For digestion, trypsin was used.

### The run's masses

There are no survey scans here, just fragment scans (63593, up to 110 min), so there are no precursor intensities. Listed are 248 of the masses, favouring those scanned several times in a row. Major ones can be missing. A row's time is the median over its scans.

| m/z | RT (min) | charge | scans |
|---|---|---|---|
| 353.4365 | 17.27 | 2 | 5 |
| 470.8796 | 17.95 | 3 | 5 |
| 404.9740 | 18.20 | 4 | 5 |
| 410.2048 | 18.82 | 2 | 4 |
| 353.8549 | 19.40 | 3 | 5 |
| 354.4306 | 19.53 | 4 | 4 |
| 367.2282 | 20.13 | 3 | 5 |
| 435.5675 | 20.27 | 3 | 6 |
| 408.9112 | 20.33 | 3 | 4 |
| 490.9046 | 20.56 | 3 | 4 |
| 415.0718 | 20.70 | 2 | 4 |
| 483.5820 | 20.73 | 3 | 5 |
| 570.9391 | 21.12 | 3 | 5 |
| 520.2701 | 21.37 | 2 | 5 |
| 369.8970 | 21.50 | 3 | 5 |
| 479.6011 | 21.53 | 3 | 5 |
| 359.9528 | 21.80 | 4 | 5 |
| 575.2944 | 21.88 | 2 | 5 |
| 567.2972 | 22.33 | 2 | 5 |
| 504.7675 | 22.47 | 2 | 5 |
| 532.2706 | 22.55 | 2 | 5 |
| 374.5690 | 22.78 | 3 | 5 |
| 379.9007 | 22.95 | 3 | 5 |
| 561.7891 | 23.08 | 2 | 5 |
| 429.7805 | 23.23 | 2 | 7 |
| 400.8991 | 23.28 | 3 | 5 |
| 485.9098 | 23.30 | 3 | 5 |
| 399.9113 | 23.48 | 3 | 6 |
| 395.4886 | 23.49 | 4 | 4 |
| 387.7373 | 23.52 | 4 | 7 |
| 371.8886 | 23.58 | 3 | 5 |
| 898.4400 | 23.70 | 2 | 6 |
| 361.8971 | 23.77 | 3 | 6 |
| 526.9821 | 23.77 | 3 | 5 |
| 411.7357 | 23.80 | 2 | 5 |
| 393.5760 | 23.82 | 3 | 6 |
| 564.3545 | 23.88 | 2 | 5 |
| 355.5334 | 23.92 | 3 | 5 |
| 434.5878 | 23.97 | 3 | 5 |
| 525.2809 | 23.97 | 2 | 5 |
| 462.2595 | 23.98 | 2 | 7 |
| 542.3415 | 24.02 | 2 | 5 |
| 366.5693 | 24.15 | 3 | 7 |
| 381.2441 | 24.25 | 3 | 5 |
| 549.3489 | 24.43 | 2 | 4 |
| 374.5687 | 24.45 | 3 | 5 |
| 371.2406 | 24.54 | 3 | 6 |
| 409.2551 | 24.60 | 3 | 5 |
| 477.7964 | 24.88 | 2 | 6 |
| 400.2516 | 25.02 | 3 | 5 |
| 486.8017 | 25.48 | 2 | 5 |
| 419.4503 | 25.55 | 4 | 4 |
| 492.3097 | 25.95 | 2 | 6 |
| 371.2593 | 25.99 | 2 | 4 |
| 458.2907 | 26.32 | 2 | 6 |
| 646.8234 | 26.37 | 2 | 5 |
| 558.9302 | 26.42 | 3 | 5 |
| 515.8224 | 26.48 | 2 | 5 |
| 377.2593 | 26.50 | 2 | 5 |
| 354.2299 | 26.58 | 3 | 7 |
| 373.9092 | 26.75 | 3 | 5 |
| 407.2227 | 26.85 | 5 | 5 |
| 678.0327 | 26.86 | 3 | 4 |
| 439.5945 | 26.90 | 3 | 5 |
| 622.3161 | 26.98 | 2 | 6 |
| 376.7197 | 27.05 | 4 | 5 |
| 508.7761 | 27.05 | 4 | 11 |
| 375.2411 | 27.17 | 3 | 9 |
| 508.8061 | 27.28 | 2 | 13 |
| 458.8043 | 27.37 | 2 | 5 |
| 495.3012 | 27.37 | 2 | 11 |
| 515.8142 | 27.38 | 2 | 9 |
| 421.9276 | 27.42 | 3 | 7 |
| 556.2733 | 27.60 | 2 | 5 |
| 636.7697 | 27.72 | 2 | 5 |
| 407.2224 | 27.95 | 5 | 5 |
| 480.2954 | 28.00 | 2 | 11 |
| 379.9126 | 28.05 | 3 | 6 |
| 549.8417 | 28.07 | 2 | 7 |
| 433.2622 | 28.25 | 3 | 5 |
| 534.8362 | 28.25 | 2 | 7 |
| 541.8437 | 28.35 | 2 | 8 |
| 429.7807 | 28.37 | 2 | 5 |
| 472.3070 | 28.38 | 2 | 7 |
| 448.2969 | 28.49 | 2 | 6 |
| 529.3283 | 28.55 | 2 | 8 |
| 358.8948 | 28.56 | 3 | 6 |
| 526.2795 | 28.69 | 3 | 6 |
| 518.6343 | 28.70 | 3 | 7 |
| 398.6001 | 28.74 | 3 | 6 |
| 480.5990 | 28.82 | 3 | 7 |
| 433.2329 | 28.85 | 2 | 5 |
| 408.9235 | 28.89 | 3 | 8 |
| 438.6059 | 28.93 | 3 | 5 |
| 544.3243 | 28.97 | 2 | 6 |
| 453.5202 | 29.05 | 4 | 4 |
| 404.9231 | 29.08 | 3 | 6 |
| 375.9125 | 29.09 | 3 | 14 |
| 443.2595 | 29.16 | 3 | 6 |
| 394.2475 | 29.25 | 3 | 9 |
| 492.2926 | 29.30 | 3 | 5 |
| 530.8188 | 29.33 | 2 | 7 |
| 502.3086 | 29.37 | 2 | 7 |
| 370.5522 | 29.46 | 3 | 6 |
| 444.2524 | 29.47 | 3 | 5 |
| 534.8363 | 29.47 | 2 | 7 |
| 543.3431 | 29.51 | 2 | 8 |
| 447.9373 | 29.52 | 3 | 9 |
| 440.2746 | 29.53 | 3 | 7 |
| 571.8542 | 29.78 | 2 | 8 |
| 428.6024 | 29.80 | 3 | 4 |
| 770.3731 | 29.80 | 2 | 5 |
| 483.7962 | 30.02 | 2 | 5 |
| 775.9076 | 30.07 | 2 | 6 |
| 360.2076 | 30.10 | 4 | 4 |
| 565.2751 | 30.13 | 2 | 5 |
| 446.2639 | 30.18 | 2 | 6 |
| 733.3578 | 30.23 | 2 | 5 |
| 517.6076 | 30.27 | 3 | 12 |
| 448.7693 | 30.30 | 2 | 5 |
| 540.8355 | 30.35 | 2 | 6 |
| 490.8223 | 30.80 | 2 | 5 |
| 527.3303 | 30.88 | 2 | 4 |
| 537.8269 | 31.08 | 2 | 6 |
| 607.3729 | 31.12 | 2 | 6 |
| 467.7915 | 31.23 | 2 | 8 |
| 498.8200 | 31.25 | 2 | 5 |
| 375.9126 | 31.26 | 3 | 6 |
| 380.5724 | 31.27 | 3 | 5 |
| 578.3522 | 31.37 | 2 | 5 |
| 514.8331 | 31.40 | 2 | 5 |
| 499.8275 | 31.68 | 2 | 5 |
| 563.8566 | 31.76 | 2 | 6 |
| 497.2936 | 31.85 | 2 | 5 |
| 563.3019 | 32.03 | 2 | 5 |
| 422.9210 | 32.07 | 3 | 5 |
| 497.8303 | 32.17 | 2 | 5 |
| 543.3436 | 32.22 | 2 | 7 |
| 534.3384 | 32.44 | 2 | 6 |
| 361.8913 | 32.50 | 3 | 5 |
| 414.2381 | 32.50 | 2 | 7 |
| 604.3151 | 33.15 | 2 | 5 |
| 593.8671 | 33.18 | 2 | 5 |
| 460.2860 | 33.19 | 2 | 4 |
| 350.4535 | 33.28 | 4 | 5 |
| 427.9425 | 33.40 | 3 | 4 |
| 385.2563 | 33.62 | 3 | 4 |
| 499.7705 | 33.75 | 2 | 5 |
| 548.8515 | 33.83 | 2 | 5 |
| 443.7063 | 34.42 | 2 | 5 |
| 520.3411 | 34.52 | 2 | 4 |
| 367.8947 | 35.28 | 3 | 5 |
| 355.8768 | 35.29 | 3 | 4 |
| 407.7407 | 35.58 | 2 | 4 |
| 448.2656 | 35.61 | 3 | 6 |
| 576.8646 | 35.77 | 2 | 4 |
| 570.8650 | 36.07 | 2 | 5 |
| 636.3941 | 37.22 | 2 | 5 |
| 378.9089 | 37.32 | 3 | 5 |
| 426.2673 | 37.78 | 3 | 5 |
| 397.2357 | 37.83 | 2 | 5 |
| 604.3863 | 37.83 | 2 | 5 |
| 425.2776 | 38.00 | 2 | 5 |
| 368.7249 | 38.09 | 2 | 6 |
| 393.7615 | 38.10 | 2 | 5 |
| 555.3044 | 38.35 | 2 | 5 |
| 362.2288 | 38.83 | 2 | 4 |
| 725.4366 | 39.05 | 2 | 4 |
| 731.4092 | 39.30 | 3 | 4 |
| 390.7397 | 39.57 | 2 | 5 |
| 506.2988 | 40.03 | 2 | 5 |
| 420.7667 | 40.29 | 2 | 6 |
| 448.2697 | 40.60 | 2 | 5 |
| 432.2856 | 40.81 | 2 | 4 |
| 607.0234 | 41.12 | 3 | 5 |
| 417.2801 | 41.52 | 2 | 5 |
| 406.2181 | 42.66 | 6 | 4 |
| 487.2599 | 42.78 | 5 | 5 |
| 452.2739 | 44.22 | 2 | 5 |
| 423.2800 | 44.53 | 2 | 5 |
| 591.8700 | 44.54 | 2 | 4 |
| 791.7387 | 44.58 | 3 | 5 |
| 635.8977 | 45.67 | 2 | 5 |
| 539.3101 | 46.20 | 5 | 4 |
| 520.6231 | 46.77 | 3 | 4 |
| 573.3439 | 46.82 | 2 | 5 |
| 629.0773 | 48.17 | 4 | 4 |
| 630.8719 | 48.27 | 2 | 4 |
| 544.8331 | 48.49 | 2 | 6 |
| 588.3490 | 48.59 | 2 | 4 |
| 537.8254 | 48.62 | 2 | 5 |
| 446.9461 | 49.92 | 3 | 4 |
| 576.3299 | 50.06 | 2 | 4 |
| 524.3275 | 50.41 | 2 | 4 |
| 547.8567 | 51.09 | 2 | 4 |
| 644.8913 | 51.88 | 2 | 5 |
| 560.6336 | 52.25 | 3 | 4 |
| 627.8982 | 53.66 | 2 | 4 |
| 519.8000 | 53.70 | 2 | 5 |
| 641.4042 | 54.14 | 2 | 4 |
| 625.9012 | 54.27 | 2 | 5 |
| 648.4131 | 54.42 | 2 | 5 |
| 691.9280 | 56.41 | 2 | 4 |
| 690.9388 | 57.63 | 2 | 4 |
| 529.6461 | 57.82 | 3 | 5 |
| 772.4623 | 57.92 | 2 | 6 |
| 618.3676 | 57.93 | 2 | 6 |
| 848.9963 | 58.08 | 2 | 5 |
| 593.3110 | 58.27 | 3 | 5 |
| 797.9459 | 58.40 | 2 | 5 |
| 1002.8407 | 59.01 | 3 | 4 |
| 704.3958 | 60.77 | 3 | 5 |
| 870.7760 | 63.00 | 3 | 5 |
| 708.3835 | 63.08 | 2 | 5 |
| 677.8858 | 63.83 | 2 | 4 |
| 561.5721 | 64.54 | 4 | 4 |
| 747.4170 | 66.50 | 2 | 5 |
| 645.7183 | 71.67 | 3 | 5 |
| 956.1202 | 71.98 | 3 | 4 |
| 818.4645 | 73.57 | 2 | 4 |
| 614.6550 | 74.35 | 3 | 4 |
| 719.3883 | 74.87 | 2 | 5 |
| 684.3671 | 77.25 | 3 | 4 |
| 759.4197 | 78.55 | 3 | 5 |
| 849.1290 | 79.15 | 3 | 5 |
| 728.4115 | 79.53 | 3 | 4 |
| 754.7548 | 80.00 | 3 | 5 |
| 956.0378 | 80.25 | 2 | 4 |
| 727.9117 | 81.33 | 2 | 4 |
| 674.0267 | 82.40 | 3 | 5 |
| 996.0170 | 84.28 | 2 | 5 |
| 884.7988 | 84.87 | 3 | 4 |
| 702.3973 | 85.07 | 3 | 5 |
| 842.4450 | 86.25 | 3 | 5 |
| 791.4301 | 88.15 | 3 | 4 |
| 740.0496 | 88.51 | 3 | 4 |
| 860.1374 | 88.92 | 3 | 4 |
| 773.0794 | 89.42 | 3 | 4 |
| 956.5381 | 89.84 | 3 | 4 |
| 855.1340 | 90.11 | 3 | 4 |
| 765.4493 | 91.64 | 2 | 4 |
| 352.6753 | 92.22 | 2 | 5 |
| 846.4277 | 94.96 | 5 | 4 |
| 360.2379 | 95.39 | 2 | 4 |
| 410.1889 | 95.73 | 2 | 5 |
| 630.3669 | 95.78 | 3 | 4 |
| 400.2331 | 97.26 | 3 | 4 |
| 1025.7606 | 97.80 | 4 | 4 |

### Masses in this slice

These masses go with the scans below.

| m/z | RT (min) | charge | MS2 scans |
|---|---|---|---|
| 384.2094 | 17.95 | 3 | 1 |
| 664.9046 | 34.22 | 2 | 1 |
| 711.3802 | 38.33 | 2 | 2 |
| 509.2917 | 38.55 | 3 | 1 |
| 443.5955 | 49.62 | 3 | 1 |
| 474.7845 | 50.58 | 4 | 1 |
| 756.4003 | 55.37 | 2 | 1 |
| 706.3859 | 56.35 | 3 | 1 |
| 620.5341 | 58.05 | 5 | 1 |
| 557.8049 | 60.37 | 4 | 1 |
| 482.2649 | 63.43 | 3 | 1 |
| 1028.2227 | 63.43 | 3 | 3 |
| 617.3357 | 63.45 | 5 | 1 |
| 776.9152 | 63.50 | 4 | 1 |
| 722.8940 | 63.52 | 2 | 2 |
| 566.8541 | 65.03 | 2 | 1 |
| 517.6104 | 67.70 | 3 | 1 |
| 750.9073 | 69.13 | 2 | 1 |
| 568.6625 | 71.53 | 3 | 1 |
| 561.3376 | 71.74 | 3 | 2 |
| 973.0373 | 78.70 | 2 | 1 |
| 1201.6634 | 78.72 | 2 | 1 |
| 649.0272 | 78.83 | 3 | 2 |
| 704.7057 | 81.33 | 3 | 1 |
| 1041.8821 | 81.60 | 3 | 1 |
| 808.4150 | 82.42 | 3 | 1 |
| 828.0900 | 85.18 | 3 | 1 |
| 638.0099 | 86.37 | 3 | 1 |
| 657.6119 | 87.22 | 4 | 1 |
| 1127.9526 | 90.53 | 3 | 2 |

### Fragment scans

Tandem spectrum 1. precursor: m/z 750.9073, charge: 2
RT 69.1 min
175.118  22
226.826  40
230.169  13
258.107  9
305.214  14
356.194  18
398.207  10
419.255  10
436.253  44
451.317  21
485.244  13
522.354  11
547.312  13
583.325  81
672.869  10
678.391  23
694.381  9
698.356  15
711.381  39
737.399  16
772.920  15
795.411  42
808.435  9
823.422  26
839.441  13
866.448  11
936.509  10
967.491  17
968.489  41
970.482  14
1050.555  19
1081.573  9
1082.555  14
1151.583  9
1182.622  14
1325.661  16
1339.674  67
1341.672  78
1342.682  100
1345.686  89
Sequence: (+304.21)-NQFELNYLR
Reliability: probable, 90%
Annotation: 823.422 -> b4; 678.391 -> y5; 175.118 -> y1; 1050.555 -> b6; 1082.555 -> y8; 305.214 -> tag ion; 547.312 -> b2; 419.255 -> b1; 936.509 -> b5; 694.381 -> b3

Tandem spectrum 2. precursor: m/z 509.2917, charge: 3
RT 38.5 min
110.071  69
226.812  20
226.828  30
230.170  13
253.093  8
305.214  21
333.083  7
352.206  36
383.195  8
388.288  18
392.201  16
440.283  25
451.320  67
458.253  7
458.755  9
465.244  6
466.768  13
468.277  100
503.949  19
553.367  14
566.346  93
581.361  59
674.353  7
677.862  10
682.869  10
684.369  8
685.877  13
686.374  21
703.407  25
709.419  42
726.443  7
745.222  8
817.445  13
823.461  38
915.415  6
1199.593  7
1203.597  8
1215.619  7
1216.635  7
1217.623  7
Sequence: (+304.21)-YIQNHDK(+304.21)
Reliability: confident, 99%
Annotation: 468.277 -> b1; 566.346 -> y2; 110.071 -> immonium H; 451.320 -> y1; 581.361 -> b2; 709.419 -> b3; 823.461 -> b4; 352.206 -> y3++; 703.407 -> y3; 440.283 -> a1; 305.214 -> tag ion; 686.374 -> y3-NH3; 553.367 -> a2; 817.445 -> y4; 253.093 -> HD internal

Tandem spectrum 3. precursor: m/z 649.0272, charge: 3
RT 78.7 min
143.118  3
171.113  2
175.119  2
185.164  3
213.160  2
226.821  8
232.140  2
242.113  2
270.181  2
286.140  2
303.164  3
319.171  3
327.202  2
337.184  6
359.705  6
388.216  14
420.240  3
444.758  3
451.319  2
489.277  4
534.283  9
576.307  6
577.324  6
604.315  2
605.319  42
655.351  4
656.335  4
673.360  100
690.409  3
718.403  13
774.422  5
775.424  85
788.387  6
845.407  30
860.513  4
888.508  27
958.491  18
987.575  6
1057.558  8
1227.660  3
Sequence: (+304.21)-DNAIGIVLGDPSGISGR
Reliability: confident, 99%
Annotation: 673.360 -> y7; 775.424 -> b5; 605.319 -> b3; 845.407 -> y9; 888.508 -> b6; 958.491 -> y10; 718.403 -> b4; 534.283 -> b2; 1057.558 -> y11; 337.184 -> y7++; 577.324 -> a3; 576.307 -> y6; 987.575 -> b7; 788.387 -> y8; 655.351 -> y7-H2O; 656.335 -> y7-NH3; 860.513 -> a6; 489.277 -> y5; 420.240 -> b1; 185.164 -> IV-CO internal; 319.171 -> y3; 690.409 -> a4; 1227.660 -> y13; 143.118 -> IG-CO internal; 270.181 -> GIV internal; 175.119 -> y1; 242.113 -> PSG internal; 171.113 -> IG internal; 232.140 -> y2; 286.140 -> LGD internal; 213.160 -> IV internal

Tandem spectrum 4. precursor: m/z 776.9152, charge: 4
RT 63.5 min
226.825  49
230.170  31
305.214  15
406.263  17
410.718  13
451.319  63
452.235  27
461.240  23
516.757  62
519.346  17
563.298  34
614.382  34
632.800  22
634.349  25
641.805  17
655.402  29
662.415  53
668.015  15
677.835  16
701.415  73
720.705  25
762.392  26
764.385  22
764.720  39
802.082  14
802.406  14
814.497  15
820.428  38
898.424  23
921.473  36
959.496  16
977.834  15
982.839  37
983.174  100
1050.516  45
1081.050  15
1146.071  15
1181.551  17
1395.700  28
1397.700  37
Sequence: (+304.21)-TIVSDGK(+304.21)PQTDNDTGMISYK(+304.21) and a sodium ion in place of a proton (+21.982 Da), position not fixed by the fragments
Reliability: possible, 40%
Annotation: 701.415 -> y3; 451.319 -> y1; 614.382 -> y2; 655.402 -> b7++; 762.392 -> y15+++; 898.424 -> y13++; 406.263 -> b1; 519.346 -> b2; 677.835 -> y9++; 814.497 -> y4; 305.214 -> tag ion; 1146.071 -> b16++

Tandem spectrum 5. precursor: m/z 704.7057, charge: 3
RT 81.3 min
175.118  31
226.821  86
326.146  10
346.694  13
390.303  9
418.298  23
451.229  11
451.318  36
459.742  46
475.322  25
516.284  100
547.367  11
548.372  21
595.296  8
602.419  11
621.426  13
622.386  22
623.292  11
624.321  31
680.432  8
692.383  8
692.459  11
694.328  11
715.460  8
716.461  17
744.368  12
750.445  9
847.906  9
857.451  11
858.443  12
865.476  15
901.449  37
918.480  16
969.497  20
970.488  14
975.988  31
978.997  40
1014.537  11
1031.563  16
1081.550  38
Sequence: (+304.21)-LGFQDTDLPEVFRDR
Reliability: confident, 99%
Annotation: 516.284 -> y8++; 459.742 -> y7++; 1081.550 -> b7; 901.449 -> y7-NH3; 175.118 -> y1; 624.321 -> y10++; 475.322 -> b2; 418.298 -> b1; 622.386 -> b3; 969.497 -> b14++; 1031.563 -> y8; 918.480 -> y7; 865.476 -> b5; 346.694 -> y5++; 744.368 -> PEVFRD internal; 451.229 -> y7-NH3++; 1014.537 -> y8-NH3; 750.445 -> b4; 390.303 -> a1; 847.906 -> y14++; 692.383 -> y5

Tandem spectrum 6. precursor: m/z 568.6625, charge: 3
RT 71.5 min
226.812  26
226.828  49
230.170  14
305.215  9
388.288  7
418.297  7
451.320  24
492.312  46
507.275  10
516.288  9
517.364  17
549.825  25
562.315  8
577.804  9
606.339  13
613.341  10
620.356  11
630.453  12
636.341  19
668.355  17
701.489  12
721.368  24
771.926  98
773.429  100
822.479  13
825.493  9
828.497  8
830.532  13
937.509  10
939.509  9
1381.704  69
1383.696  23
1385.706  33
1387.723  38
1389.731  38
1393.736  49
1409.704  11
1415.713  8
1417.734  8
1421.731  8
Sequence: no reliable match

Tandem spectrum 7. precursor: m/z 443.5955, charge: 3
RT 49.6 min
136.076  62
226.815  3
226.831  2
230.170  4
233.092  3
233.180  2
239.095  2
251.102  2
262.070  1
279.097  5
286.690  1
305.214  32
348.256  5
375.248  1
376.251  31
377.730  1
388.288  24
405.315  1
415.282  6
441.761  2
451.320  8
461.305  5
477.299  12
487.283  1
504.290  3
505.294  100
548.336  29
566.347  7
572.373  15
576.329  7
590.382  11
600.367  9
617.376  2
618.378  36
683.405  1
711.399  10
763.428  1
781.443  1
Sequence: no peptide assigned

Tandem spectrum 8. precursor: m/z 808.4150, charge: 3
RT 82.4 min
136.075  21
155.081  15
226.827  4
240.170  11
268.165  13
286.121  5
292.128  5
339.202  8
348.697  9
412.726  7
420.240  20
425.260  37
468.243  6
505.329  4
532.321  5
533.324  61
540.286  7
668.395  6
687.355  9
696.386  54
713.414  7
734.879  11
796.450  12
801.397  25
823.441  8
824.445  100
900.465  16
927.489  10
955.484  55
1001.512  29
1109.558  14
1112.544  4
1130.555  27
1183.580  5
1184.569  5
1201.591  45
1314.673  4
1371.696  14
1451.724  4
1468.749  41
Sequence: (+304.21)-DIYQMPGIAETVNFDHIR
Reliability: confident, 99%
Annotation: 824.445 -> b4; 533.324 -> b2; 955.484 -> b5; 696.386 -> b3; 1201.591 -> y10; 1468.749 -> y13; 425.260 -> y3; 1001.512 -> y8; 1130.555 -> y9; 801.397 -> y6; 136.075 -> immonium Y; 420.240 -> b1; 900.465 -> y7; 155.081 -> PG internal; 1371.696 -> y12; 1109.558 -> b7; 268.165 -> PGI internal; 796.450 -> a4; 734.879 -> y13++; 927.489 -> a5; 687.355 -> y5; 339.202 -> PGIA internal; 540.286 -> y4; 668.395 -> a3; 468.243 -> PGIAE internal; 1183.580 -> y10-H2O; 1184.569 -> y10-NH3; 286.121 -> MPG internal; 292.128 -> YQ internal; 505.329 -> a2; 1451.724 -> y13-NH3; 1314.673 -> y11; 1112.544 -> y9-H2O

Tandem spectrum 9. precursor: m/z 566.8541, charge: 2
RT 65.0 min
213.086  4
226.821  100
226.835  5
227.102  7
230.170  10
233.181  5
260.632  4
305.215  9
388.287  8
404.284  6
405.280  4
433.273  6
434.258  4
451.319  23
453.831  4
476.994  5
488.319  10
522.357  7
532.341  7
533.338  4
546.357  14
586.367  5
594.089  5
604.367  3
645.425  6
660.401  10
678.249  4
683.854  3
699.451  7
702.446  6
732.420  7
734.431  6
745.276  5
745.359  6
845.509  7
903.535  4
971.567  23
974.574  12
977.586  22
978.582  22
Sequence: (+304.21)-ELGQLIR
Reliability: probable, 90%
Annotation: 305.215 -> tag ion; 732.420 -> b4; 699.451 -> y6; 845.509 -> b5; 586.367 -> y5; 434.258 -> b1; 604.367 -> b3

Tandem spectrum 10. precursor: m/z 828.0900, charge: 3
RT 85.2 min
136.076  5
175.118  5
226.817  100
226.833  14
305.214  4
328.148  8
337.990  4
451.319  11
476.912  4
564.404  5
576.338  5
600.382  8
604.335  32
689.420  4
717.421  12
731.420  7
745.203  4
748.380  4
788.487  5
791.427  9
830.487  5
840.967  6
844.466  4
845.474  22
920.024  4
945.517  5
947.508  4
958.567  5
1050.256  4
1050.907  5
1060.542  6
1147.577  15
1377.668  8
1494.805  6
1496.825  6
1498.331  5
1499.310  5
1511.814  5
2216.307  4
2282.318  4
Sequence: (+304.21)-GNQLQLM(+15.99)TESDDVMQALIR
Reliability: confident, 99%
Annotation: 604.335 -> b3; 845.474 -> b5; 1147.577 -> y10; 717.421 -> b4; 600.382 -> y5; 1377.668 -> y12; 731.420 -> y6; 1060.542 -> y9; 175.118 -> y1; 576.338 -> a3; 945.517 -> y8; 958.567 -> b6; 830.487 -> y7; 689.420 -> a4; 305.214 -> tag ion

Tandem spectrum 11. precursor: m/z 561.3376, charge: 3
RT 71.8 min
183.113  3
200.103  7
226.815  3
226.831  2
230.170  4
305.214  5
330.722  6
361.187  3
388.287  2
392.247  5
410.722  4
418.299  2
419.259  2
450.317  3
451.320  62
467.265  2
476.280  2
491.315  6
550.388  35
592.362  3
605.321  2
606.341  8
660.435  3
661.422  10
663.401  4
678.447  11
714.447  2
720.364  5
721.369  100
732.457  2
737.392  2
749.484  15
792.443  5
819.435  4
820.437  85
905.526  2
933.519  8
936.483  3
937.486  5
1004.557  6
Sequence: (+304.21)-SVDDVIAQVK(+304.21)
Reliability: confident, 99%
Annotation: 721.369 -> b4; 820.437 -> b5; 451.320 -> y1; 550.388 -> y2; 749.484 -> y4; 678.447 -> y3; 661.422 -> y3-NH3; 933.519 -> b6; 606.341 -> b3; 200.103 -> AQ internal; 1004.557 -> b7; 491.315 -> b2; 392.247 -> b1; 305.214 -> tag ion; 792.443 -> a5; 660.435 -> y3-H2O; 732.457 -> y4-NH3; 905.526 -> a6

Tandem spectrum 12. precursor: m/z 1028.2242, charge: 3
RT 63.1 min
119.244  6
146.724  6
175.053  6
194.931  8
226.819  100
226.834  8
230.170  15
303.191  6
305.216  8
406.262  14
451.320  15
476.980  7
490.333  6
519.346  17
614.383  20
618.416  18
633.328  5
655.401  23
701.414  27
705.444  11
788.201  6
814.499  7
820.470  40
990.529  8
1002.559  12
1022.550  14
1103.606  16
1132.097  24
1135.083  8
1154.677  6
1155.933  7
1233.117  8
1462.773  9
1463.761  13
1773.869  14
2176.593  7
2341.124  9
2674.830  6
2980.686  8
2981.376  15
Sequence: (+304.21)-TIVSDGK(+304.21)PQTDNDTGMISYK(+304.21)
Reliability: confident, 99%
Annotation: 820.470 -> b5; 701.414 -> y3; 1132.097 -> y15++; 655.401 -> b7++; 614.383 -> y2; 618.416 -> b3; 519.346 -> b2; 1103.606 -> y7; 451.320 -> y1; 1022.550 -> p-NH3+++; 1773.869 -> y13; 406.262 -> b1; 1002.559 -> y6; 705.444 -> b4; 990.529 -> b13++; 1233.117 -> y17++; 305.216 -> tag ion; 1135.083 -> b16++; 814.499 -> y4; 490.333 -> GK(+304.21) internal

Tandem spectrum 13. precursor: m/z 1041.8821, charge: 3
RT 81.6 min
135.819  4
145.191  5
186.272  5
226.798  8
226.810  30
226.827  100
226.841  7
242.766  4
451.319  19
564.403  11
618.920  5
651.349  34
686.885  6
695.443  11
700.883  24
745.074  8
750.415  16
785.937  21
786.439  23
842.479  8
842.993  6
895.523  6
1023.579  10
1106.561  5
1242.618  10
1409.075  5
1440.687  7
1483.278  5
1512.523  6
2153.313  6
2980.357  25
Sequence: (+304.21)-RWDLSPQNVVAIGDSGNDAEMLK(+304.21)
Reliability: probable, 90%
Annotation: 651.349 -> b8++; 700.883 -> b9++; 786.439 -> b11++ iso1; 785.937 -> b11++; 451.319 -> y1; 750.415 -> b10++; 695.443 -> y3; 564.403 -> y2; 842.479 -> b12++; 1440.687 -> y11; 895.523 -> y5

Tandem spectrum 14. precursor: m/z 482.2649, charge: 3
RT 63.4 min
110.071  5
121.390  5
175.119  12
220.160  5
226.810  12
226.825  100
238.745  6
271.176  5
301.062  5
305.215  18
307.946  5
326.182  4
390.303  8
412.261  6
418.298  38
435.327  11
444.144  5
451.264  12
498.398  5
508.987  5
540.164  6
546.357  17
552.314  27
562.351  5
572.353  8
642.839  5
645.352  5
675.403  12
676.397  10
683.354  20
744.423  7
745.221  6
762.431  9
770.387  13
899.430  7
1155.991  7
Sequence: (+304.21)-LQESMTYIR
Reliability: confident, 99%
Annotation: 418.298 -> b1; 552.314 -> y4; 683.354 -> y5; 305.215 -> tag ion; 546.357 -> b2; 770.387 -> y6; 175.119 -> y1; 451.264 -> y3; 675.403 -> b3; 762.431 -> b4; 390.303 -> a1; 744.423 -> b4-H2O; 899.430 -> y7; 271.176 -> y2-NH3

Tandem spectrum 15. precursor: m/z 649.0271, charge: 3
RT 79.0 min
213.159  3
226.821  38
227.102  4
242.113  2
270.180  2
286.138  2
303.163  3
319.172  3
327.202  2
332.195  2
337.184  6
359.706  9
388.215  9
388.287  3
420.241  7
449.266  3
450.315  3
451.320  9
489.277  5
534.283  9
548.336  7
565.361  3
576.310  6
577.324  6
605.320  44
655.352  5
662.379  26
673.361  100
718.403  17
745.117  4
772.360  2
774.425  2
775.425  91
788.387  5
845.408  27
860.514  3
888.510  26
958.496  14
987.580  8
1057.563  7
Same precursor as scan 3 and at about the same time. The peaks in common include that scan's y5, y6, y7, y7++, y8, y9, y10 and y11.
Sequence: (+304.21)-DNAIGIVLGDPSGISGR
Reliability: confident, 99%
Annotation: 673.361 -> y7; 775.425 -> b5; 605.320 -> b3; 845.408 -> y9; 888.510 -> b6; 718.403 -> b4; 958.496 -> y10; 534.283 -> b2; 987.580 -> b7; 420.241 -> b1; 1057.563 -> y11; 577.324 -> a3; 337.184 -> y7++; 576.310 -> y6; 489.277 -> y5; 788.387 -> y8; 655.352 -> y7-H2O; 319.172 -> y3; 860.514 -> a6; 213.159 -> IV internal; 270.180 -> GIV internal; 242.113 -> PSG internal; 286.138 -> LGD internal

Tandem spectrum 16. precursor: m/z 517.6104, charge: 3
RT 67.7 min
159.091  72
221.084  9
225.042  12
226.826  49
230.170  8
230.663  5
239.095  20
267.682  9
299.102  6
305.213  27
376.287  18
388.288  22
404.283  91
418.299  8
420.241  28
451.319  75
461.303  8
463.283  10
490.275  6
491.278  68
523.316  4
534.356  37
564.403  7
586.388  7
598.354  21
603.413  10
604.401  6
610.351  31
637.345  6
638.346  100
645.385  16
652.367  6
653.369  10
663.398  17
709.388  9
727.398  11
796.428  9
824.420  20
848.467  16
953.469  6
Sequence: (+304.21)-DAFWEM(+15.99)K(+304.21)
Reliability: confident, 99%
Annotation: 638.346 -> b3; 451.319 -> y1; 159.091 -> immonium W; 491.278 -> b2; 534.356 -> y2-CH4SO; 610.351 -> a3; 420.241 -> b1; 305.213 -> tag ion; 598.354 -> y2; 824.420 -> b4; 663.398 -> y3-CH4SO; 727.398 -> y3; 463.283 -> a2; 796.428 -> a4; 709.388 -> y3-H2O; 953.469 -> b5

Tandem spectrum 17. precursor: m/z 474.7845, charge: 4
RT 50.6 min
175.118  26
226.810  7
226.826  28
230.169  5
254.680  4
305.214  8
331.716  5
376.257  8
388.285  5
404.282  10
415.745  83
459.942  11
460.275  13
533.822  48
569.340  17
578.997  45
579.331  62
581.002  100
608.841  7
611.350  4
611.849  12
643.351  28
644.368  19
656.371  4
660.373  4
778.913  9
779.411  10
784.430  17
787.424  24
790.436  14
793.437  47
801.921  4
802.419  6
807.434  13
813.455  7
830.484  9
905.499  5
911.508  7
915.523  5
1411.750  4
Sequence: (+304.21)-VDK(+304.21)DAVSRLER
Reliability: confident, 99%
Annotation: 415.745 -> y7++; 533.822 -> b4++; 643.351 -> y5-NH3; 175.118 -> y1; 569.340 -> b5++; 460.275 -> y9+++ iso1; 459.942 -> y9+++; 404.282 -> b1; 830.484 -> y7; 305.214 -> tag ion; 813.455 -> y7-NH3; 660.373 -> y5

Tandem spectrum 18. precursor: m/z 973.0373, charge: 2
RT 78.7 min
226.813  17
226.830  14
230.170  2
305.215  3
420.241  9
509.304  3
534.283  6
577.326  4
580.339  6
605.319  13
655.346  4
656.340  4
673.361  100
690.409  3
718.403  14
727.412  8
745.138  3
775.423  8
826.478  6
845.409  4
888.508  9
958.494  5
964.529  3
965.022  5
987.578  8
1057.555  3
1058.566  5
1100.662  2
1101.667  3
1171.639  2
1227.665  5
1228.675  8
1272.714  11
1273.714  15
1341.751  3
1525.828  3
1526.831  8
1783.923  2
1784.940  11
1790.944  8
Same neutral mass as scan 3, in a different charge state and at about the same time. Recurring here: that scan's b5, b6, b7, y7, y9, y10, y11 and y13.
Sequence: (+304.21)-DNAIGIVLGDPSGISGR
Reliability: confident, 99%
Annotation: 673.361 -> y7; 1273.714 -> b10 iso1; 718.403 -> b4; 605.319 -> b3; 1272.714 -> b10; 888.508 -> b6; 420.241 -> b1; 775.423 -> b5; 987.578 -> b7; 534.283 -> b2; 1227.665 -> y13; 958.494 -> y10; 965.022 -> p-NH3++ iso1; 577.326 -> a3; 845.409 -> y9; 656.340 -> y7-NH3; 655.346 -> y7-H2O; 690.409 -> a4; 1525.828 -> y16; 1057.555 -> y11; 964.529 -> p-NH3++; 1101.667 -> b8 iso1; 305.215 -> tag ion; 1100.662 -> b8

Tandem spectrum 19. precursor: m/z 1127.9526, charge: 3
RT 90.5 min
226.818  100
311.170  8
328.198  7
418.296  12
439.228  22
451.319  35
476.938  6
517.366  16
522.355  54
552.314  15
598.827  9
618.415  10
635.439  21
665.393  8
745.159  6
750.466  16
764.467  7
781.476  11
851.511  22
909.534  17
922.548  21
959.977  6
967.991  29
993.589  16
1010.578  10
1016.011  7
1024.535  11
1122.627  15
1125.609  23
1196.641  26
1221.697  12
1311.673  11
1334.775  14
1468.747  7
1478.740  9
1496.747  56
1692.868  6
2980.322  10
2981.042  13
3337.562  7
Sequence: (+304.21)-LVTYQTDAN(+0.98)GQPVNQILVEAATDIAK(+304.21)
Reliability: confident, 98%
Annotation: 1496.747 -> b11; 522.355 -> y2; 451.319 -> y1; 1196.641 -> b8; 1125.609 -> b7; 851.511 -> y5; 439.228 -> QPVN internal; 635.439 -> y3; 922.548 -> y6; 909.534 -> b5; 993.589 -> y7; 750.466 -> y4; 517.366 -> b2; 552.314 -> PVNQI internal; 1122.627 -> y8; 1334.775 -> y10; 418.296 -> b1; 1221.697 -> y9; 781.476 -> b4; 1311.673 -> b9; 618.415 -> b3; 1010.578 -> b6; 1478.740 -> b11-H2O; 311.170 -> PVN internal; 665.393 -> PVNQIL internal; 1468.747 -> a11; 1692.868 -> b13

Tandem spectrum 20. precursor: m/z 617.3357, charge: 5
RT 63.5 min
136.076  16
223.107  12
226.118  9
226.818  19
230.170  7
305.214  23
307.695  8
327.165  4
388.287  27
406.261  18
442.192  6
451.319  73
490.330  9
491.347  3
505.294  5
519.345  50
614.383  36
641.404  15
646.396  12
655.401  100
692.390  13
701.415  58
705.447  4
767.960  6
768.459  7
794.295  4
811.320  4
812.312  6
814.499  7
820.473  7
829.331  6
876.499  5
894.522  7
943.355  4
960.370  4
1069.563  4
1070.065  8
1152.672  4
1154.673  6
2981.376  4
Same neutral mass as scan 12, at another charge and at about the same time. Shared peaks include scan 12's b2, b4, b5, b7++, y1, y2, y3 and y4.
Sequence: (+304.21)-TIVSDGK(+304.21)PQTDNDTGMISYK(+304.21)
Reliability: confident, 99%
Annotation: 655.401 -> b7++; 451.319 -> y1; 701.415 -> y3; 519.345 -> b2; 614.383 -> y2; 305.214 -> tag ion; 406.261 -> b1; 136.076 -> immonium Y; 692.390 -> SDGK(+304.21) internal; 646.396 -> b7-H2O++; 490.330 -> GK(+304.21) internal; 226.118 -> PQ internal; 1070.065 -> b15++ iso1; 307.695 -> y2++; 768.459 -> b9++ iso1; 820.473 -> b5; 814.499 -> y4; 442.192 -> PQTD internal; 767.960 -> b9++; 327.165 -> PQT internal; 1069.563 -> b15++; 705.447 -> b4; 491.347 -> a2

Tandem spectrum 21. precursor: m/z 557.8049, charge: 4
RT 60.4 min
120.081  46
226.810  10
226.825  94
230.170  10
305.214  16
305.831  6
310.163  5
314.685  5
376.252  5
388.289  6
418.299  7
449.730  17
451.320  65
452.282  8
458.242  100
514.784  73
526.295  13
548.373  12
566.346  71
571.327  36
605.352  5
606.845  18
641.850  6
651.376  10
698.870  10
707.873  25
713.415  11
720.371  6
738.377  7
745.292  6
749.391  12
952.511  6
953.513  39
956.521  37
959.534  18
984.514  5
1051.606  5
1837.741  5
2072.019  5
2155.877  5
Sequence: (+304.21)-RAMHDIIASDTFDK(+304.21)
Reliability: confident, 99%
Annotation: 458.242 -> b5++; 514.784 -> b6++; 566.346 -> y2; 451.320 -> y1; 120.081 -> immonium F; 571.327 -> b7++; 707.873 -> b10++; 606.845 -> b8++; 449.730 -> b5-NH3++; 305.214 -> tag ion; 749.391 -> b11-H2O++; 713.415 -> y3; 698.870 -> b10-H2O++; 641.850 -> b9-NH3++; 305.831 -> b5+++

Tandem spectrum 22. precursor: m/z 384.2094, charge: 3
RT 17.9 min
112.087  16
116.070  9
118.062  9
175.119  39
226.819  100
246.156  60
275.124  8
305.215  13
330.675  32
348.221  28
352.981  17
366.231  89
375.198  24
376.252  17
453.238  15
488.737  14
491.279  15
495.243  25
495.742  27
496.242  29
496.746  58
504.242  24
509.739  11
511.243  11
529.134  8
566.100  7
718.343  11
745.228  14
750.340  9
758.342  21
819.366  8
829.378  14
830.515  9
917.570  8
Sequence: (+304.21)-ADREEAR
Reliability: probable, 95%
Annotation: 246.156 -> y2; 175.119 -> y1; 330.675 -> y5++; 375.198 -> y3; 504.242 -> y4; 758.342 -> y6-NH3; 376.252 -> b1; 112.087 -> immonium R-NH3; 491.279 -> b2; 453.238 -> b5++; 305.215 -> tag ion

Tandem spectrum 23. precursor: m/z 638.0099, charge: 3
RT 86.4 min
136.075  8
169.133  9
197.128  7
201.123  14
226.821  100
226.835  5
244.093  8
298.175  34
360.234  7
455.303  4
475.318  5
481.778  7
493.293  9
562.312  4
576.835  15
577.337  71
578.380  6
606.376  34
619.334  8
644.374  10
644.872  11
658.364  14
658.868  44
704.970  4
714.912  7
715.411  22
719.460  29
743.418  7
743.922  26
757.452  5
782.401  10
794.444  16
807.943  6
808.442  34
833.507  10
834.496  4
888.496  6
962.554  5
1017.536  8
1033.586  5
Sequence: (+304.21)-EQGYIEMLLLNER
Reliability: probable, 90%
Annotation: 782.401 -> b4; 644.374 -> y5; 136.075 -> immonium Y; 619.334 -> b3; 1017.536 -> y8; 888.496 -> y7; 757.452 -> y6; 562.312 -> b2

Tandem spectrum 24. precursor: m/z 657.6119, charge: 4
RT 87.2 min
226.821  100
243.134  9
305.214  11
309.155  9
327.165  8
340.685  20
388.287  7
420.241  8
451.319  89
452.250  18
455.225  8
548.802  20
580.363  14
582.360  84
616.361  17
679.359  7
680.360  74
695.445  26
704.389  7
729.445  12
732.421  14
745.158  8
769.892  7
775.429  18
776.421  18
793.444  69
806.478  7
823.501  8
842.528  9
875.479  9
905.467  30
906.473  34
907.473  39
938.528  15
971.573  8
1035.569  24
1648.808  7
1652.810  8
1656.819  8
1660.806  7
Sequence: (+304.21)-M(+15.99)LDILEPTQQTVDQLMK(+304.21)
Reliability: confident, 99%
Annotation: 451.319 -> y1; 582.360 -> y2; 680.360 -> b3; 793.444 -> b4; 695.445 -> y3; 1035.569 -> b6; 452.250 -> b1; 775.429 -> b4-H2O; 616.361 -> b3-CH4SO; 938.528 -> y5; 729.445 -> b4-CH4SO; 305.214 -> tag ion; 309.155 -> PTQ-H2O internal; 842.528 -> b5-CH4SO; 243.134 -> LE internal; 971.573 -> b6-CH4SO; 823.501 -> y4; 327.165 -> PTQ internal; 455.225 -> PTQQ internal; 806.478 -> y4-NH3

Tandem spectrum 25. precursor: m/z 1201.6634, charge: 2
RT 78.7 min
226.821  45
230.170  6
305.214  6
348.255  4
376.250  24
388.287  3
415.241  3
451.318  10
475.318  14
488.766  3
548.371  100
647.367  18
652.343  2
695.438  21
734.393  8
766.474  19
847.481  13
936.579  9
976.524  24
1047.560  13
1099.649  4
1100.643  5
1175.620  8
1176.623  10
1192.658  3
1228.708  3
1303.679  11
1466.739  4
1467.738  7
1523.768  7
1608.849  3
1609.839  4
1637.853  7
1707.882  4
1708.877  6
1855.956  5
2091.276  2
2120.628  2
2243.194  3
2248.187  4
Sequence: (+304.21)-AVGDSLEAQQYGIAFPK(+304.21)
Reliability: confident, 99%
Annotation: 548.371 -> y2; 976.524 -> b7; 376.250 -> b1; 695.438 -> y3; 766.474 -> y4; 647.367 -> b4; 475.318 -> b2; 847.481 -> b6; 1047.560 -> b8; 1303.679 -> b10; 1176.623 -> b9 iso1; 451.318 -> y1; 936.579 -> y6; 1175.620 -> b9; 734.393 -> b5; 1467.738 -> b11 iso1; 1523.768 -> b12; 1708.877 -> b14 iso1; 305.214 -> tag ion; 1100.643 -> y7 iso1; 1466.739 -> b11; 1707.882 -> b14; 1099.649 -> y7; 348.255 -> a1; 1192.658 -> p-H2O++

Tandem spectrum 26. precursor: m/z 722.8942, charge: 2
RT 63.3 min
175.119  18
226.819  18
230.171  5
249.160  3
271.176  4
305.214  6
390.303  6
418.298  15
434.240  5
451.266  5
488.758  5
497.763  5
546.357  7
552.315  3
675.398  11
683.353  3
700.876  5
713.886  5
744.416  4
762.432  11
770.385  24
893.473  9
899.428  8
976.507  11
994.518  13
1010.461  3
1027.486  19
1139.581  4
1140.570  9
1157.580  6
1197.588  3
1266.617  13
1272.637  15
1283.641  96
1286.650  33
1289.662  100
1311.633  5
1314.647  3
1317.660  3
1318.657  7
The same neutral mass as scan 14, in a different charge state and at about the same time. Shared peaks include that scan's b3, b4, y1, y3, y4, y5, y6 and y7.
Sequence: (+304.21)-LQESMTYIR
Reliability: confident, 99%
Annotation: 770.385 -> y6; 1027.486 -> y8; 175.119 -> y1; 418.298 -> b1; 994.518 -> b6; 976.507 -> b6-H2O; 675.398 -> b3; 762.432 -> b4; 893.473 -> b5; 899.428 -> y7; 546.357 -> b2; 390.303 -> a1; 305.214 -> tag ion; 1157.580 -> b7; 713.886 -> p-H2O++; 451.266 -> y3; 434.240 -> y3-NH3; 1139.581 -> b7-H2O; 271.176 -> y2-NH3; 744.416 -> b4-H2O; 552.315 -> y4; 683.353 -> y5; 1010.461 -> y8-NH3

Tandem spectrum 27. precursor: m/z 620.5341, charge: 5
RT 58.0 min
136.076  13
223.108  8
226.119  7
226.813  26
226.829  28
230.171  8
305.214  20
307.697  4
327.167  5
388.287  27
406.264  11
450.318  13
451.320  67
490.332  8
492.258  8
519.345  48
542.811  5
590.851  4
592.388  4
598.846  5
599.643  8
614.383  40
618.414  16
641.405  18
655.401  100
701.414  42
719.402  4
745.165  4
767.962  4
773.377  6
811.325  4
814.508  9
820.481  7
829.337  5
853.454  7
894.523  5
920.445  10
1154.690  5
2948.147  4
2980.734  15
Relative to scan 12, the neutral mass is about 15.98 Da heavier. Recurring here: scan 12's b2, b3, b5, b7++, y1, y2, y3 and y4.
Sequence: (+304.21)-TIVSDGK(+304.21)PQTDNDTGM(+15.99)ISYK(+304.21)
Reliability: confident, 99%
Annotation: 655.401 -> b7++; 451.320 -> y1; 519.345 -> b2; 701.414 -> y3; 614.383 -> y2; 305.214 -> tag ion; 618.414 -> b3; 136.076 -> immonium Y; 406.264 -> b1; 814.508 -> y4; 490.332 -> GK(+304.21) internal; 226.119 -> PQ internal; 820.481 -> b5; 327.167 -> PQT internal; 307.697 -> y2++; 767.962 -> b9++

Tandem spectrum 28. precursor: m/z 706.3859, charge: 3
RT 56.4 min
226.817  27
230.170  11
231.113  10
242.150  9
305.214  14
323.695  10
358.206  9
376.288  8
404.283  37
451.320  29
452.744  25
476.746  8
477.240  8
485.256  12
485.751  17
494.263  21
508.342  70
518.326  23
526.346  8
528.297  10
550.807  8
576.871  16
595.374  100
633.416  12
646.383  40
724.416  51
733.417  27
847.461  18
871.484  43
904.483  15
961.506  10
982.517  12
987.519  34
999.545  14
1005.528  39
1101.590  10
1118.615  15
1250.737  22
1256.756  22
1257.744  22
Sequence: (+304.21)-VNQSNGTIQFESGK(+304.21)
Reliability: confident, 99%
Annotation: 595.374 -> y3; 508.342 -> y2; 724.416 -> y4; 871.484 -> y5; 646.383 -> b3; 1005.528 -> b7; 404.283 -> b1; 987.519 -> b7-H2O; 451.320 -> y1; 733.417 -> b4; 518.326 -> b2; 847.461 -> b5; 904.483 -> b6; 1118.615 -> b8; 999.545 -> y6; 305.214 -> tag ion; 982.517 -> y6-NH3; 1101.590 -> b8-NH3; 242.150 -> IQ internal; 376.288 -> a1

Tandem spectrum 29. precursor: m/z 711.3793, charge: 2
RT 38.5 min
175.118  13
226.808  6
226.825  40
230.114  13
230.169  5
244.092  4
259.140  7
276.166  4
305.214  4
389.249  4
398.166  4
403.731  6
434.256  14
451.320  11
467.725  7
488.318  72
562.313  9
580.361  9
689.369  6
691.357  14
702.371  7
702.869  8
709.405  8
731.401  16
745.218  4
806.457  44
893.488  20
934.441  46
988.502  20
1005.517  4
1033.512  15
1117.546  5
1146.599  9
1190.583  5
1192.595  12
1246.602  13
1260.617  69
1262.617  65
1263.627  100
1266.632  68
Sequence: (+304.21)-EQQ(+0.98)QDVITR
Reliability: confident, 98%
Annotation: 488.318 -> y4; 934.441 -> b5; 988.502 -> y8; 731.401 -> y6; 1033.512 -> b6; 434.256 -> b1; 691.357 -> b3; 175.118 -> y1; 562.313 -> b2; 1146.599 -> b7; 702.869 -> p-NH3++; 702.371 -> p-H2O++; 259.140 -> y2-NH3; 389.249 -> y3; 276.166 -> y2; 305.214 -> tag ion; 1005.517 -> a6

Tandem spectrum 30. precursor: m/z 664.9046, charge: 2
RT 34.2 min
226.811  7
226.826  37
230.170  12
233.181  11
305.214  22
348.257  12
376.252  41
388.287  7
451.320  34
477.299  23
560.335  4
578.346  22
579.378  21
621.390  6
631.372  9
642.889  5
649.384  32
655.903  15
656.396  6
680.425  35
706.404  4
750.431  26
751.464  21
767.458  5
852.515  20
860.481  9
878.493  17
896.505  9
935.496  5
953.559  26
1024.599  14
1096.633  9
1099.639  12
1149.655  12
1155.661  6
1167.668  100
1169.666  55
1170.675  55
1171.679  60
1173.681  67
Sequence: (+304.21)-ATTATQK(+304.21)
Reliability: confident, 99%
Annotation: 376.252 -> b1; 680.425 -> y3; 451.320 -> y1; 649.384 -> b4; 953.559 -> y6; 750.431 -> b5; 477.299 -> b2; 305.214 -> tag ion; 578.346 -> b3; 579.378 -> y2; 751.464 -> y4; 852.515 -> y5; 878.493 -> b6; 655.903 -> p-H2O++; 348.257 -> a1; 860.481 -> b6-H2O; 631.372 -> b4-H2O; 621.390 -> a4; 656.396 -> p-NH3++; 560.335 -> b3-H2O

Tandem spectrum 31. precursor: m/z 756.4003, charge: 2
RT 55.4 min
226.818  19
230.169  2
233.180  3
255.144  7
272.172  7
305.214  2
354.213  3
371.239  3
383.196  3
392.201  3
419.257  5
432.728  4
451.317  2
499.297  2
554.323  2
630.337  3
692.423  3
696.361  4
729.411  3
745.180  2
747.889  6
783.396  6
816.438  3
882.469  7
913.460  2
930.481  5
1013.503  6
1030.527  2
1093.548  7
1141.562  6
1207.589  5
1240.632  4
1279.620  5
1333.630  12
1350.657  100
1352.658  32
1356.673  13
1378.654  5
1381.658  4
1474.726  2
Sequence: (+304.21)-NYNSVMQVPR
Reliability: confident, 99%
Annotation: 882.469 -> b5; 1093.548 -> y9; 255.144 -> y2-NH3; 272.172 -> y2; 783.396 -> b4; 1141.562 -> b7; 747.889 -> p-NH3++; 1013.503 -> b6; 930.481 -> y8; 419.257 -> b1; 696.361 -> b3; 1240.632 -> b8; 816.438 -> y7; 630.337 -> y5; 729.411 -> y6; 354.213 -> y3-NH3; 371.239 -> y3; 305.214 -> tag ion; 554.323 -> a2; 499.297 -> y4; 913.460 -> y8-NH3

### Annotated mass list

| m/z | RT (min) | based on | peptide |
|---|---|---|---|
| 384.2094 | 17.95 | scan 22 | (+304.21)-ADREEAR |
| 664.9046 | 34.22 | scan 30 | (+304.21)-ATTATQK(+304.21) |
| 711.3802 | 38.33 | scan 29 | (+304.21)-EQQ(+0.98)QDVITR |
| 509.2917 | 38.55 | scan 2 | (+304.21)-YIQNHDK(+304.21) |
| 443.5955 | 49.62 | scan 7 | no label |
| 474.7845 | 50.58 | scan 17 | (+304.21)-VDK(+304.21)DAVSRLER |
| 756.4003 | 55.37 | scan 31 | (+304.21)-NYNSVMQVPR |
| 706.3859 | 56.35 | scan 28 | (+304.21)-VNQSNGTIQFESGK(+304.21) |
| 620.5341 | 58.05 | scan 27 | (+304.21)-TIVSDGK(+304.21)PQTDNDTGM(+15.99)ISYK(+304.21) |
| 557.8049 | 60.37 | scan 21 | (+304.21)-RAMHDIIASDTFDK(+304.21) |
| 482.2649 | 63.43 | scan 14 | (+304.21)-LQESMTYIR |
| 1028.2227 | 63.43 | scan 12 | (+304.21)-TIVSDGK(+304.21)PQTDNDTGMISYK(+304.21) |
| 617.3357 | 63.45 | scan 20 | (+304.21)-TIVSDGK(+304.21)PQTDNDTGMISYK(+304.21) |
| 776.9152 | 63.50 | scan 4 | (+304.21)-TIVSDGK(+304.21)PQTDNDTGMISYK(+304.21) with a sodium ion in place of a proton (+21.982 Da); the site is not settled (only a guess) |
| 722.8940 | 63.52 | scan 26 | (+304.21)-LQESMTYIR |
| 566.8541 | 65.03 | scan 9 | (+304.21)-ELGQLIR |
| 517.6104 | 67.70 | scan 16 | (+304.21)-DAFWEM(+15.99)K(+304.21) |
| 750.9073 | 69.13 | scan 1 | (+304.21)-NQFELNYLR |
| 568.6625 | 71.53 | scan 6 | no label |
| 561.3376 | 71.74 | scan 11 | (+304.21)-SVDDVIAQVK(+304.21) |
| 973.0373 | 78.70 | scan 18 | (+304.21)-DNAIGIVLGDPSGISGR |
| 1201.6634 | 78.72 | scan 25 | (+304.21)-AVGDSLEAQQYGIAFPK(+304.21) |
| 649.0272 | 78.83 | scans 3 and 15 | (+304.21)-DNAIGIVLGDPSGISGR |
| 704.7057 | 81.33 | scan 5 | (+304.21)-LGFQDTDLPEVFRDR |
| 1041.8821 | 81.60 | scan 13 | (+304.21)-RWDLSPQNVVAIGDSGNDAEMLK(+304.21) |
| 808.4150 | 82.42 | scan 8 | (+304.21)-DIYQMPGIAETVNFDHIR |
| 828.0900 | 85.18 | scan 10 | (+304.21)-GNQLQLM(+15.99)TESDDVMQALIR |
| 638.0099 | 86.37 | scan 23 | (+304.21)-EQGYIEMLLLNER |
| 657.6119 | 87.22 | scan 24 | (+304.21)-M(+15.99)LDILEPTQQTVDQLMK(+304.21) |
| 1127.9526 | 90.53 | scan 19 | (+304.21)-LVTYQTDAN(+0.98)GQPVNQILVEAATDIAK(+304.21) |